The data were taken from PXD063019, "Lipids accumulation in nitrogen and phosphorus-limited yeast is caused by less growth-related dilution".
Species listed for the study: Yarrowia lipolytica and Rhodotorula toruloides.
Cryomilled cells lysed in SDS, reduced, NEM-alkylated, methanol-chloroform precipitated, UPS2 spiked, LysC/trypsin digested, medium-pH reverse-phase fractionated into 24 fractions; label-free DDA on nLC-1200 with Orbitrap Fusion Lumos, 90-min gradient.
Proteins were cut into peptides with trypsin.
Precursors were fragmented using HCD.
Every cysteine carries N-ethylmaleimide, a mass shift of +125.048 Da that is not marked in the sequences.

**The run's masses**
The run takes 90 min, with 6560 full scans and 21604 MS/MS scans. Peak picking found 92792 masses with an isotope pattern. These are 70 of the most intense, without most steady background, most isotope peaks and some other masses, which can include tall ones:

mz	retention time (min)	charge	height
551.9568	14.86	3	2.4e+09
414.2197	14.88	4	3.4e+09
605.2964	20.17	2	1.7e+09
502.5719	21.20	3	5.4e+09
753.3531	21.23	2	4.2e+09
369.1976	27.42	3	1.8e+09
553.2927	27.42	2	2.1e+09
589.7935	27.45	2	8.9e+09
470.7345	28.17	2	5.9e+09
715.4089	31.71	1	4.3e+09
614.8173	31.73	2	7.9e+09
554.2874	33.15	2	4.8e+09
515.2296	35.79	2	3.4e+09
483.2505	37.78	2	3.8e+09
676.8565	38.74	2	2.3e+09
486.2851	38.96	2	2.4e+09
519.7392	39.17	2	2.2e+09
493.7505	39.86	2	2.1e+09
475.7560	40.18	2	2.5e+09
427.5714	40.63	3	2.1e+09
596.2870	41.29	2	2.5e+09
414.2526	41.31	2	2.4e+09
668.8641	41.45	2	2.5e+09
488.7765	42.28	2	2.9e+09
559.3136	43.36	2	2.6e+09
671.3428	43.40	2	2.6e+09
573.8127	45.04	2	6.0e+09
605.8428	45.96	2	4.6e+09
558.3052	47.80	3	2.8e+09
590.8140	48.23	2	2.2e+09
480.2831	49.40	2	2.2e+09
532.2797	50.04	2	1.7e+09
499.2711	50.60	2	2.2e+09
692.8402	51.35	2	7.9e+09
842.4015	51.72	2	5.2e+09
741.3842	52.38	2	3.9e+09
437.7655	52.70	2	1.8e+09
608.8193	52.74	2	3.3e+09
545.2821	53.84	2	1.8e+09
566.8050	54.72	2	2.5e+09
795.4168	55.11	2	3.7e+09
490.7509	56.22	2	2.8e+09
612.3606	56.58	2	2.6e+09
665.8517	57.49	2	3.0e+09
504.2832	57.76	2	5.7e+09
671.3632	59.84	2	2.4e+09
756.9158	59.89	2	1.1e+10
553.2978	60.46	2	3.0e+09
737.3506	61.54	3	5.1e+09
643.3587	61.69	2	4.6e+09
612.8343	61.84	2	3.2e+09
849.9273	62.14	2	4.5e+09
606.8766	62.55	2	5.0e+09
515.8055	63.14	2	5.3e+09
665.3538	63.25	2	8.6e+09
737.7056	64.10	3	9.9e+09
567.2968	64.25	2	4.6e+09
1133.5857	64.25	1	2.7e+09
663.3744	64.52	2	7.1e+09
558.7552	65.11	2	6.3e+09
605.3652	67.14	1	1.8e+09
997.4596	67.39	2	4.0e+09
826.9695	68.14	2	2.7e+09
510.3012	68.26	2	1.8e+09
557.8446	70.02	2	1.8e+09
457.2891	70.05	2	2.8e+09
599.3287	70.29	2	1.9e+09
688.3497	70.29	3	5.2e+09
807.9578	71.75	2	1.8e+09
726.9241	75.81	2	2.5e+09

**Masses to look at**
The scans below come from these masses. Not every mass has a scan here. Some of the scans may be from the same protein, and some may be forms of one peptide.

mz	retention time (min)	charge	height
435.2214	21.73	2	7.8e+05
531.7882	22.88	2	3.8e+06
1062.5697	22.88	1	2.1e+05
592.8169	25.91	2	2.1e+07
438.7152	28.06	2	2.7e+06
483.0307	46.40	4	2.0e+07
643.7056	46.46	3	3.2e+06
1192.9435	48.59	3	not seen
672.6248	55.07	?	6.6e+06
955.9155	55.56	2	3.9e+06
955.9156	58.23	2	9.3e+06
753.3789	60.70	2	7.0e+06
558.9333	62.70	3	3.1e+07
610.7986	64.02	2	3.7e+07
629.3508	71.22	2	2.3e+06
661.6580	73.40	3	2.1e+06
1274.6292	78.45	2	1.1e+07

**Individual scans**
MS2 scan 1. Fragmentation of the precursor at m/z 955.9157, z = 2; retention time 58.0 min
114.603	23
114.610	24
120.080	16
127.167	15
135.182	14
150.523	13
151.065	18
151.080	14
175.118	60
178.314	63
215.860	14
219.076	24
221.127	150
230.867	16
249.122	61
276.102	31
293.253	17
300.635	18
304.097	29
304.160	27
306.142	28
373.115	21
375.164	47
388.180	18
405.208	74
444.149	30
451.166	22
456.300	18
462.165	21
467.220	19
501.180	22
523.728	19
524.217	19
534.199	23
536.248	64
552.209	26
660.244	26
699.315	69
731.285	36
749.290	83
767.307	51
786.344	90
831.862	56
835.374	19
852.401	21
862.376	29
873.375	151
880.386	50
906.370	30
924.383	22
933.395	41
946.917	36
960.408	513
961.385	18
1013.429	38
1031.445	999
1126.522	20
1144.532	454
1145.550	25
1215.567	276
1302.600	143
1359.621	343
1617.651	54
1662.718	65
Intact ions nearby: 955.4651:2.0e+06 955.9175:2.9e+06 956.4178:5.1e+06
Peak identities: 175.118 [y1], 304.160 [y2], 405.208 [y3], 524.217 [y9++], 249.122 [b2], 306.142 [b3], 534.199 [b4], 749.290 [b7], 862.376 [b8], 933.395 [b9], 388.180 [y3-NH3], 660.244 [b6-H2O], 731.285 [b7-H2O], 221.127 [a2], 120.080 [imm F]
Top candidate: TFGCGSAIASSSYM(ox)TER with an M+2 precursor
Confidence in the match: 75%
Other possibilities: none found

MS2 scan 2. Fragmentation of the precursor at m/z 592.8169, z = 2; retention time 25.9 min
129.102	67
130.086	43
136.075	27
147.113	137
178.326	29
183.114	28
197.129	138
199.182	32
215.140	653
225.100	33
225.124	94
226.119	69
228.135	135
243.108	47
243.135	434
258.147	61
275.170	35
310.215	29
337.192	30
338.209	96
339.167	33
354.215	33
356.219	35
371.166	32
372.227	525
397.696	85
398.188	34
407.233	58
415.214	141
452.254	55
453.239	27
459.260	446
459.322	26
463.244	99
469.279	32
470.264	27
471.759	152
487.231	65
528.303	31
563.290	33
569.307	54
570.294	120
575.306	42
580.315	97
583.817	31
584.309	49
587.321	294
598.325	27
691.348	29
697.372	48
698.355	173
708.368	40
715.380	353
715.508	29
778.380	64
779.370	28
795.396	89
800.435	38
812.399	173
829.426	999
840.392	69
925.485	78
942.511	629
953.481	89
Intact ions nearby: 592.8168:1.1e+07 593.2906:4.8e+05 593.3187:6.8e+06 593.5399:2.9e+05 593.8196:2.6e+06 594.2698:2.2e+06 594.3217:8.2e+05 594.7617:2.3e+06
Peak identities: 147.113 [y1], 275.170 [y2], 372.227 [y3], 459.260 [y4], 587.321 [y5], 715.380 [y6], 829.426 [y7], 415.214 [y7++], 942.511 [y8], 471.759 [y8++], 528.303 [y9++], 243.135 [b2], 356.219 [b3], 470.264 [b4], 598.325 [b5], 129.102 [y1-H2O], 130.086 [y1-NH3], 258.147 [y2-NH3], 354.215 [y3-H2O], 569.307 [y5-H2O], 570.294 [y5-NH3], 697.372 [y6-H2O], 698.355 [y6-NH3], 812.399 [y7-NH3], 925.485 [y8-NH3], 463.244 [y8-NH3++], 225.124 [b2-H2O], 338.209 [b3-H2O], 452.254 [b4-H2O], 453.239 [b4-NH3], 580.315 [b5-H2O], 708.368 [b6-H2O], 795.396 [b7-H2O], 215.140 [a2], 583.817 [p-H2O++], 584.309 [p-NH3++], 226.119 [PQ internal], 228.135 [LN internal], 243.108 [NQ internal], 469.279 [LLNQ internal]
Top candidate: ELLNQQSPQK
Confidence in the match: 99%
Other possibilities: none found

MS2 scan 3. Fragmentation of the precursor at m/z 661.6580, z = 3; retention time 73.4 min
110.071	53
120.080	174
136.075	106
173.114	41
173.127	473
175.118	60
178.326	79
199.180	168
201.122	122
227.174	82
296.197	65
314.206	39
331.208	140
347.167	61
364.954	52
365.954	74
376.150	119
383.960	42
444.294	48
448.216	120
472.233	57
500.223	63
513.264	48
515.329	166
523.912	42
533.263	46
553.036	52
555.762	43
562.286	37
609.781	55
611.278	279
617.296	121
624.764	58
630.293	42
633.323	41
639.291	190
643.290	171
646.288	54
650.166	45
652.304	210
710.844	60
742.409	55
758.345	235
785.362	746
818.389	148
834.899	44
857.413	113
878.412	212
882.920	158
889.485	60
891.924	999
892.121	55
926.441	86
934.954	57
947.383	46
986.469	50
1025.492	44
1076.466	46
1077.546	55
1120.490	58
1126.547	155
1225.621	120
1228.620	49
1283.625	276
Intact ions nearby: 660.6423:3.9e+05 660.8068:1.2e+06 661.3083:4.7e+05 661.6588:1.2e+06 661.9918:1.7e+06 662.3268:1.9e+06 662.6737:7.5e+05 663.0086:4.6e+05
Peak identities: 175.118 [y1], 347.167 [y3], 448.216 [y4], 611.278 [y5], 758.345 [y6], 857.413 [y7], 1283.625 [y11], 710.844 [y12++], 818.389 [y14++], 891.924 [y15++], 201.122 [b2], 1126.547 [b10], 1225.621 [b11], 882.920 [y15-H2O++], 173.127 [a2], 500.223 [FSQH internal], 110.071 [imm H], 120.080 [imm F], 136.075 [imm Y]
Top candidate: SLFSQHPSLEVFYTGDR
Confidence in the match: 99%
Other possibilities: none found

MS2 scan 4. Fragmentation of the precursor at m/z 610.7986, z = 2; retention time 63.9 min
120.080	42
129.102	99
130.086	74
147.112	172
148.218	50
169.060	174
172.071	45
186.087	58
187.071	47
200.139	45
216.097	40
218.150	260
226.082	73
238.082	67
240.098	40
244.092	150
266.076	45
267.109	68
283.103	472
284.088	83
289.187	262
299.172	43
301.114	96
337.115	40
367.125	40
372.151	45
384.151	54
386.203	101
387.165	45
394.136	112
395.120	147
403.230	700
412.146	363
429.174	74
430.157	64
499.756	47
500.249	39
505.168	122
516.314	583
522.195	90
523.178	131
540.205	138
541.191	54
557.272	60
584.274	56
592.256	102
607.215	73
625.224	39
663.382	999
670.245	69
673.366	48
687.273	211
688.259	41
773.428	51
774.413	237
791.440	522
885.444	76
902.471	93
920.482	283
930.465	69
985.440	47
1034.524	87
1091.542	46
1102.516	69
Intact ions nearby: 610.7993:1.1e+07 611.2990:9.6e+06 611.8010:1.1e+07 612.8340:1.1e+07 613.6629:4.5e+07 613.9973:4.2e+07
Peak identities: no ion series assigned
Top candidate: none found

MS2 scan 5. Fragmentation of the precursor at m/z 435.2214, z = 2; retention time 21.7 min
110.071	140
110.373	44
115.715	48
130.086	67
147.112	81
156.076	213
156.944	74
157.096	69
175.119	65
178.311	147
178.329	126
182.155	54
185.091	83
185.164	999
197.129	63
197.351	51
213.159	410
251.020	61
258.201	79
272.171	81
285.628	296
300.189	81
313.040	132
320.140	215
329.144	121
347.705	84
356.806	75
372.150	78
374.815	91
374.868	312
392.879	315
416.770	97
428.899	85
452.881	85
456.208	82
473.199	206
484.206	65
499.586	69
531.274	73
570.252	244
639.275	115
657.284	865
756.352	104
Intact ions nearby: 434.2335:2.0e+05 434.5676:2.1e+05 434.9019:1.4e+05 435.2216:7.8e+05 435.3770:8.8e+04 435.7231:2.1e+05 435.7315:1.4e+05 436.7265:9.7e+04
Peak identities: 156.076 [y1], 372.150 [y3], 473.199 [y4], 570.252 [y5], 285.628 [y5++], 657.284 [y6], 329.144 [y6++], 756.352 [y7], 213.159 [b2], 300.189 [b3], 639.275 [y6-H2O], 320.140 [y6-H2O++], 185.164 [a2], 157.096 [SP-CO internal], 185.091 [SP internal], 110.071 [imm H]
Top candidate: LVSPTSEH
Confidence in the match: 99%
Other possibilities: none found

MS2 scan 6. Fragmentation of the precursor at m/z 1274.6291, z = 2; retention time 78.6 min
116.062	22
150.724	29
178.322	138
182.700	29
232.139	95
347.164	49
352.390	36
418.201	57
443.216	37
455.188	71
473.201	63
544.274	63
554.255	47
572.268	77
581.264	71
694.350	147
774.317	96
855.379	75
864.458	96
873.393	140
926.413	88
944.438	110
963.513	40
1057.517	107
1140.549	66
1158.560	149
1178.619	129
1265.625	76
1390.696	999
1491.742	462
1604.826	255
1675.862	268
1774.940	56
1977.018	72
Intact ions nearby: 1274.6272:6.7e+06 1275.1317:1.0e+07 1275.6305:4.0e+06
Peak identities: 232.139 [y2], 347.164 [y3], 418.201 [y4], 581.264 [y5], 694.350 [y6], 864.458 [y8], 963.513 [y9], 1178.619 [y12], 1390.696 [y14], 1491.742 [y15], 1604.826 [y16], 1675.862 [y17], 1774.940 [y18], 1977.018 [y20], 473.201 [b6], 572.268 [b7], 774.317 [b9], 873.393 [b10], 944.438 [b11], 1057.517 [b12], 1158.560 [b13], 455.188 [b6-H2O], 554.255 [b7-H2O], 855.379 [b10-H2O], 926.413 [b11-H2O], 1140.549 [b13-H2O], 544.274 [a7], 1265.625 [p-H2O++]
Top candidate: SGAAEGVSDVALTPDGSAVAVLYADGR
Confidence in the match: 99%
Other possibilities: none found

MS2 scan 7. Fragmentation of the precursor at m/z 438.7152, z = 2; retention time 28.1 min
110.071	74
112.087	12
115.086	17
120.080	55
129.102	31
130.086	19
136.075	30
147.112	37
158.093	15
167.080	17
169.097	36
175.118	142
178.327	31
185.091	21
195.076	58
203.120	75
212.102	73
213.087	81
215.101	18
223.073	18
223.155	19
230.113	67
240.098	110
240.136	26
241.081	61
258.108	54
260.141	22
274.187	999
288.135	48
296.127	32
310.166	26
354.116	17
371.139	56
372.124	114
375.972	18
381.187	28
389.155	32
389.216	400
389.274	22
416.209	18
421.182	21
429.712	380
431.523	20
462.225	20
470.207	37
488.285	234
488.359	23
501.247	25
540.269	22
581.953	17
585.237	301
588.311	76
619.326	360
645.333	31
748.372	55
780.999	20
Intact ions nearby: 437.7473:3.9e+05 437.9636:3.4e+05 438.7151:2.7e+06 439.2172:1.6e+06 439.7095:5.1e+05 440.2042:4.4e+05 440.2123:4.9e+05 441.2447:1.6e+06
Peak identities: 175.118 [y1], 274.187 [y2], 389.216 [y3], 488.285 [y4], 619.326 [y5], 310.166 [y5++], 748.372 [y6], 258.108 [b2], 389.155 [b3], 158.093 [y1-NH3], 240.098 [b2-H2O], 241.081 [b2-NH3], 371.139 [b3-H2O], 372.124 [b3-NH3], 470.207 [b4-H2O], 585.237 [b5-H2O], 230.113 [a2], 429.712 [p-H2O++], 215.101 [VD internal], 112.087 [imm R-NH3]
Top candidate: QEMVDVR
Confidence in the match: 99%
Other possibilities: none found

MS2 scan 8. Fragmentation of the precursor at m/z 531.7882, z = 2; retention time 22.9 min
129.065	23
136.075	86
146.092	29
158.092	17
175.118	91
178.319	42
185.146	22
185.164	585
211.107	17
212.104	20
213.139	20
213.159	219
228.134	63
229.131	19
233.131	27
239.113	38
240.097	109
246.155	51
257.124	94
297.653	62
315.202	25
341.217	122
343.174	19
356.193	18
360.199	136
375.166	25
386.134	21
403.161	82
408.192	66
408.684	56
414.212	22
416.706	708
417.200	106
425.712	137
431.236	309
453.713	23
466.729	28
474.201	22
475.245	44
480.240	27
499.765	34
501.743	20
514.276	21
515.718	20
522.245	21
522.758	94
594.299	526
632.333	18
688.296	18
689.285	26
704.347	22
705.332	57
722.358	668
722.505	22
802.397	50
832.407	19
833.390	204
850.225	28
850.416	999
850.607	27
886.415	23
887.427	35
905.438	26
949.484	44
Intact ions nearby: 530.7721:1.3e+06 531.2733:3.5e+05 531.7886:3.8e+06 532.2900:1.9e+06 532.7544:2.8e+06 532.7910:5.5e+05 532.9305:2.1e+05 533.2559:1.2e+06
Peak identities: 175.118 [y1], 246.155 [y2], 360.199 [y3], 431.236 [y4], 594.299 [y5], 297.653 [y5++], 722.358 [y6], 850.416 [y7], 425.712 [y7++], 949.484 [y8], 475.245 [y8++], 213.159 [b2], 341.217 [b3], 632.333 [b5], 158.092 [y1-NH3], 229.131 [y2-NH3], 343.174 [y3-NH3], 414.212 [y4-NH3], 705.332 [y6-NH3], 833.390 [y7-NH3], 417.200 [y7-NH3++], 466.729 [y8-NH3++], 185.164 [a2], 228.134 [VQ internal], 257.124 [QQ internal], 356.193 [VQQ internal], 136.075 [imm Y]
Top candidate: LVQQYANAR
Confidence in the match: 99%
Other possibilities: none found

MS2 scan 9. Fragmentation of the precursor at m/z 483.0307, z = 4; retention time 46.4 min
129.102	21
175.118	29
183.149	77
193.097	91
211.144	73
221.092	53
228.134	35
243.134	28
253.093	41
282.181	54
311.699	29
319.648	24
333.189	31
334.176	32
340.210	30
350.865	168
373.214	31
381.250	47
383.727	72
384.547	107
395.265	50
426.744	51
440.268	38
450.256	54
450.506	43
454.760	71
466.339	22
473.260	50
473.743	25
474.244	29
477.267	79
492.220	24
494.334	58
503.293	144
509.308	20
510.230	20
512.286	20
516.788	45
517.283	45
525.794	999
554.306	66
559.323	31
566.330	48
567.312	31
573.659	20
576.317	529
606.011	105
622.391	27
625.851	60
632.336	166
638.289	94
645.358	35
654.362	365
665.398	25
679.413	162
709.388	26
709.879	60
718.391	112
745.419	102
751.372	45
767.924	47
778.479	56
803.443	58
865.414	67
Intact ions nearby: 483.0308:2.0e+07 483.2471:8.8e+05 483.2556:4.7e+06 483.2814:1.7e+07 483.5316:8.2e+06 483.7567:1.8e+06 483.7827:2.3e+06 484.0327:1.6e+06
Peak identities: 175.118 [y1], 559.323 [y5], 426.744 [y7++], 477.267 [y8++], 525.794 [y9++], 350.865 [y9+++], 576.317 [y10++], 384.547 [y10+++], 625.851 [y11++], 654.362 [y12++], 718.391 [y13++], 767.924 [y14++], 512.286 [y14+++], 803.443 [y15++], 573.659 [y16+++], 606.011 [y17+++], 454.760 [y17++++], 211.144 [b2], 395.265 [b4], 494.334 [b5], 622.391 [b6], 679.413 [b7], 778.479 [b8], 516.788 [y9-H2O++], 517.283 [y9-NH3++], 567.312 [y10-H2O++], 645.358 [y12-H2O++], 709.388 [y13-H2O++], 709.879 [y13-NH3++], 183.149 [a2], 466.339 [a5], 228.134 [VQ internal], 282.181 [PLA internal], 381.250 [PLAV internal], 509.308 [PLAVQ internal], 566.330 [PLAVQG internal]
Top candidate: LPLAVQGVTPTHRPSSLR
Confidence in the match: 99%
Other possibilities: none found

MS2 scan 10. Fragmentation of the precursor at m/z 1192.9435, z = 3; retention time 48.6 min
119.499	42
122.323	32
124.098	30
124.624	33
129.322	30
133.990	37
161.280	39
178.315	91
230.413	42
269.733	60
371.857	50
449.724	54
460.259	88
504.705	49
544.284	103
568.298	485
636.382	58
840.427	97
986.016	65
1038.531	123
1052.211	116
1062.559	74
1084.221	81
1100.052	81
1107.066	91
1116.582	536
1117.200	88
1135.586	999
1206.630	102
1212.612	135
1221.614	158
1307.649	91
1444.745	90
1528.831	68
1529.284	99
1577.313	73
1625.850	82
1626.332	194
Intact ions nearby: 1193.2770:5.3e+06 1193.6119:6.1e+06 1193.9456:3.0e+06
Peak identities: 544.284 [y5], 840.427 [y8], 1038.531 [y10], 1135.586 [y11], 568.298 [y11++], 1206.630 [y12], 1307.649 [y13], 1444.745 [y29++], 1577.313 [y32++], 1625.850 [y33++], 1116.582 [y34+++], 1100.052 [b23++], 1221.614 [b26++], 1212.612 [b26-H2O++], 460.259 [PPPPA internal]
Top candidate: GTAPPPPAPPAQRPPSTASASVYATAPPTPAQPGQSR
Confidence in the match: 90%
Other possibilities: none found

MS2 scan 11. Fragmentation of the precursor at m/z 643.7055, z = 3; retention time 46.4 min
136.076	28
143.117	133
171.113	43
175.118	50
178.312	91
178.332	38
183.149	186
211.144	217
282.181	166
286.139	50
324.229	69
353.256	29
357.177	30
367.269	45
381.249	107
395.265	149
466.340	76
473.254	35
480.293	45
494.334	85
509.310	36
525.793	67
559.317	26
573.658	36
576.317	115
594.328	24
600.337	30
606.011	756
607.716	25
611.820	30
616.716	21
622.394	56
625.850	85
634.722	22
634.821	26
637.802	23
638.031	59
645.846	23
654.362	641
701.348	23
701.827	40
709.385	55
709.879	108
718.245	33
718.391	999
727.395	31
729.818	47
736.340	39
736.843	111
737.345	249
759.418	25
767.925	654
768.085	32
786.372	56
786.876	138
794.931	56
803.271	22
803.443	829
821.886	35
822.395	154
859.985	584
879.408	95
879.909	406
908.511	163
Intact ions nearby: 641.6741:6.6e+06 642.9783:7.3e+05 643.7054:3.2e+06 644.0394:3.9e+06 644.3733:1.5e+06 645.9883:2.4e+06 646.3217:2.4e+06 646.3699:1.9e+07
The same neutral mass as scan 9, in a different charge state and at about the same time. Shared peaks include that scan's y10++, y11++, y12++, y13++, y14++, y15++, y16+++ and y17+++.
Peak identities: 175.118 [y1], 559.317 [y5], 525.793 [y9++], 576.317 [y10++], 625.850 [y11++], 654.362 [y12++], 718.391 [y13++], 767.925 [y14++], 803.443 [y15++], 859.985 [y16++], 573.658 [y16+++], 908.511 [y17++], 606.011 [y17+++], 211.144 [b2], 324.229 [b3], 395.265 [b4], 494.334 [b5], 622.394 [b6], 645.846 [y12-NH3++], 709.385 [y13-H2O++], 709.879 [y13-NH3++], 759.418 [y14-NH3++], 794.931 [y15-NH3++], 183.149 [a2], 367.269 [a4], 466.340 [a5], 638.031 [p-NH3+++], 143.117 [AV-CO internal], 171.113 [AV internal], 282.181 [PLA internal], 381.249 [PLAV internal], 509.310 [PLAVQ internal]
Top candidate: LPLAVQGVTPTHRPSSLR
Confidence in the match: 99%
Other possibilities: none found

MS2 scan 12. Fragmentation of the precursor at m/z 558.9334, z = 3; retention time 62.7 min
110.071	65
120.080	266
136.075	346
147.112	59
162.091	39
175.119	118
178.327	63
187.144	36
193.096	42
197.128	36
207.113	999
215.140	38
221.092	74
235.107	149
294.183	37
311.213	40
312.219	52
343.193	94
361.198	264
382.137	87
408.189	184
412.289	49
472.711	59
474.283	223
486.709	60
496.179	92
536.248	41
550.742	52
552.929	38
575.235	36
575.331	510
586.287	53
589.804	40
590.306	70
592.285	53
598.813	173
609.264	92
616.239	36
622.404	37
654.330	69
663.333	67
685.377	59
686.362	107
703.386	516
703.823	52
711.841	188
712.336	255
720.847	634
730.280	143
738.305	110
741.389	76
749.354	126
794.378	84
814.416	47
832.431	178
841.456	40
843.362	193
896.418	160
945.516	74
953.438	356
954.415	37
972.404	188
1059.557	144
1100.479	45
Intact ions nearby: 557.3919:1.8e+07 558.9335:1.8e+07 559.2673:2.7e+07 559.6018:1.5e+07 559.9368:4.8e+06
Peak identities: 175.119 [y1], 361.198 [y2], 474.283 [y3], 575.331 [y4], 703.386 [y5], 832.431 [y6], 945.516 [y7], 1059.557 [y8], 598.813 [y9++], 663.333 [y10++], 720.847 [y11++], 794.378 [y12++], 235.107 [b2], 616.239 [b5], 730.280 [b6], 843.362 [b7], 972.404 [b8], 486.709 [b8++], 550.742 [b9++], 685.377 [y5-H2O], 686.362 [y5-NH3], 343.193 [y5-H2O++], 814.416 [y6-H2O], 589.804 [y9-H2O++], 590.306 [y9-NH3++], 654.330 [y10-H2O++], 711.841 [y11-H2O++], 712.336 [y11-NH3++], 207.113 [a2], 552.929 [p-H2O+++], 187.144 [TI-CO internal], 197.128 [TI-H2O internal], 215.140 [TI internal], 382.137 [DEH internal], 496.179 [DEHN internal], 110.071 [imm H], 120.080 [imm F]
Top candidate: SFDEHNLEQTIWR
Confidence in the match: 99%
Other possibilities: none found

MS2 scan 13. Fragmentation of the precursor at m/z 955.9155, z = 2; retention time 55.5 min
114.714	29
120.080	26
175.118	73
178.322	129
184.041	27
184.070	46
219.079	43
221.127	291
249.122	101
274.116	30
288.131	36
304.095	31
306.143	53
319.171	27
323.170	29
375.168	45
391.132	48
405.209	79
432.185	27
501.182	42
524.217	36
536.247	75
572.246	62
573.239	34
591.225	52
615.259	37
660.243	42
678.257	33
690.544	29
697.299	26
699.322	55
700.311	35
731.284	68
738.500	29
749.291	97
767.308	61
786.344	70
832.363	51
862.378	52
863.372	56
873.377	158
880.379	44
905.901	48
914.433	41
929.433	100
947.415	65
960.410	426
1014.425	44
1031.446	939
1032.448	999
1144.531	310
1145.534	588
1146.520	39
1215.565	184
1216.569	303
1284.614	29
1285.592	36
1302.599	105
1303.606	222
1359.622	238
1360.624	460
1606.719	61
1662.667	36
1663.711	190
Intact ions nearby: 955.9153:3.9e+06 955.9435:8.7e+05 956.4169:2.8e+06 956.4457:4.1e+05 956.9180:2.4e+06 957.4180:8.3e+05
Peak identities: 175.118 [y1], 405.209 [y3], 524.217 [y9++], 249.122 [b2], 306.143 [b3], 591.225 [b5], 678.257 [b6], 749.291 [b7], 862.378 [b8], 697.299 [y5-H2O], 572.246 [y10-NH3++], 288.131 [b3-H2O], 660.243 [b6-H2O], 731.284 [b7-H2O], 221.127 [a2], 120.080 [imm F]
Top candidate: TFGCGSAIASSSYM(ox)TER with an M+2 precursor
Confidence in the match: 65%
Other possibilities: none found

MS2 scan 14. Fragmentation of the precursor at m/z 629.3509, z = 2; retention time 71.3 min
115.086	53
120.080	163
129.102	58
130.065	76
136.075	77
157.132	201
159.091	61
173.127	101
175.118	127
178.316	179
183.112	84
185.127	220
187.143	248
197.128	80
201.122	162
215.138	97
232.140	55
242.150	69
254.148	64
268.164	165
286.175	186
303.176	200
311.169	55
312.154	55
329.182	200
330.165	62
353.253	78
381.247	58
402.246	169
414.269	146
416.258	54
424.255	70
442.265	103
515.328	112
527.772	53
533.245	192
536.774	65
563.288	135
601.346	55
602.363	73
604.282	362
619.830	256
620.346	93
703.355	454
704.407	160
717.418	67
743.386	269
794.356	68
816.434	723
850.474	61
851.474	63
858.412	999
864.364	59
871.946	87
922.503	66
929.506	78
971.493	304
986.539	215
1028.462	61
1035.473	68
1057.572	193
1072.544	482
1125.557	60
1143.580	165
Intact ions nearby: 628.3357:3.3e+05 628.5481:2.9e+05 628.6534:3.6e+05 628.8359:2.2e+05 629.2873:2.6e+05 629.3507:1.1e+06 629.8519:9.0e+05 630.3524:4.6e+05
Peak identities: 175.118 [y1], 533.245 [y4], 604.282 [y5], 703.355 [y6], 816.434 [y7], 929.506 [y8], 986.539 [y9], 1057.572 [y10], 201.122 [b2], 329.182 [b4], 442.265 [b5], 183.112 [b2-H2O], 254.148 [b3-H2O], 311.169 [b4-H2O], 424.255 [b5-H2O], 173.127 [a2], 414.269 [a5], 620.346 [p-H2O++], 242.150 [AGI internal], 159.091 [imm W]
Top candidate: LSAGIIVAGWDR
Confidence in the match: 99%
Other possibilities: none found

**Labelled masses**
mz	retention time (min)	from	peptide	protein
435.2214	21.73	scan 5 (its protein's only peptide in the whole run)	LVSPTSEH	Coatomer subunit delta (A0A2S9ZZL6) (rests on one peptide)
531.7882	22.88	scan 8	LVQQYANAR	Proteophosphoglycan ppg4 (A0A0K3CD37)
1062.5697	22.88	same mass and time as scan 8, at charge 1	LVQQYANAR	Proteophosphoglycan ppg4 (A0A0K3CD37)
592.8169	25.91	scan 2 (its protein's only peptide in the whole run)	ELLNQQSPQK	SPX domain-domain containing protein (A0A0K3CIK8) (rests on one peptide)
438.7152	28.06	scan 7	QEMVDVR	Proteophosphoglycan ppg4 (A0A0K3CD37)
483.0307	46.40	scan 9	LPLAVQGVTPTHRPSSLR	Uncharacterized protein (A0A0K3CP98)
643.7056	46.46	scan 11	LPLAVQGVTPTHRPSSLR	Uncharacterized protein (A0A0K3CP98)
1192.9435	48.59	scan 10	GTAPPPPAPPAQRPPSTASASVYATAPPTPAQPGQSR	Proteophosphoglycan ppg4 (A0A0K3CD37)
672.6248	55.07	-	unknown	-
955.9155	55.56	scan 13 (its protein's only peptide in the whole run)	TFGCGSAIASSSYM(ox)TER with an M+2 precursor (uncertain)	Iron-sulfur cluster assembly protein (A0A0K3CKI2), if the peptide is right (rests on one peptide)
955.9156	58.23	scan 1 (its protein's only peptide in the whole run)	TFGCGSAIASSSYM(ox)TER with an M+2 precursor (uncertain)	Iron-sulfur cluster assembly protein (A0A0K3CKI2), if the peptide is right (rests on one peptide)
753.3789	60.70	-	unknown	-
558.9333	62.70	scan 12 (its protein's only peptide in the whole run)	SFDEHNLEQTIWR	Uncharacterized protein (A0A2T0AFC7) (rests on one peptide)
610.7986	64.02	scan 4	unknown	-
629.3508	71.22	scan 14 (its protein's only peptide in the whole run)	LSAGIIVAGWDR	Proteasome subunit beta (A0A0K3CCR2) (rests on one peptide)
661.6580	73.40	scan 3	SLFSQHPSLEVFYTGDR	Uncharacterized protein (A0A0K3CP98)
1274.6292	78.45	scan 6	SGAAEGVSDVALTPDGSAVAVLYADGR	Proteophosphoglycan ppg4 (A0A0K3CD37)

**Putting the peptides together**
- Scans 3, 9 and 11: 2 peptides of Uncharacterized protein (FGENESH: predicted gene_9.223, A0A0K3CP98). These scans cover residues 403-419 and 573-590 of its 1291 residues.
- Scans 6, 7, 8 and 10: 4 peptides of Proteophosphoglycan ppg4 (FGENESH: predicted gene_4.97, A0A0K3CD37). These scans cover residues 11-47, 549-575, 1116-1122 and 1367-1375 of its 1394 residues.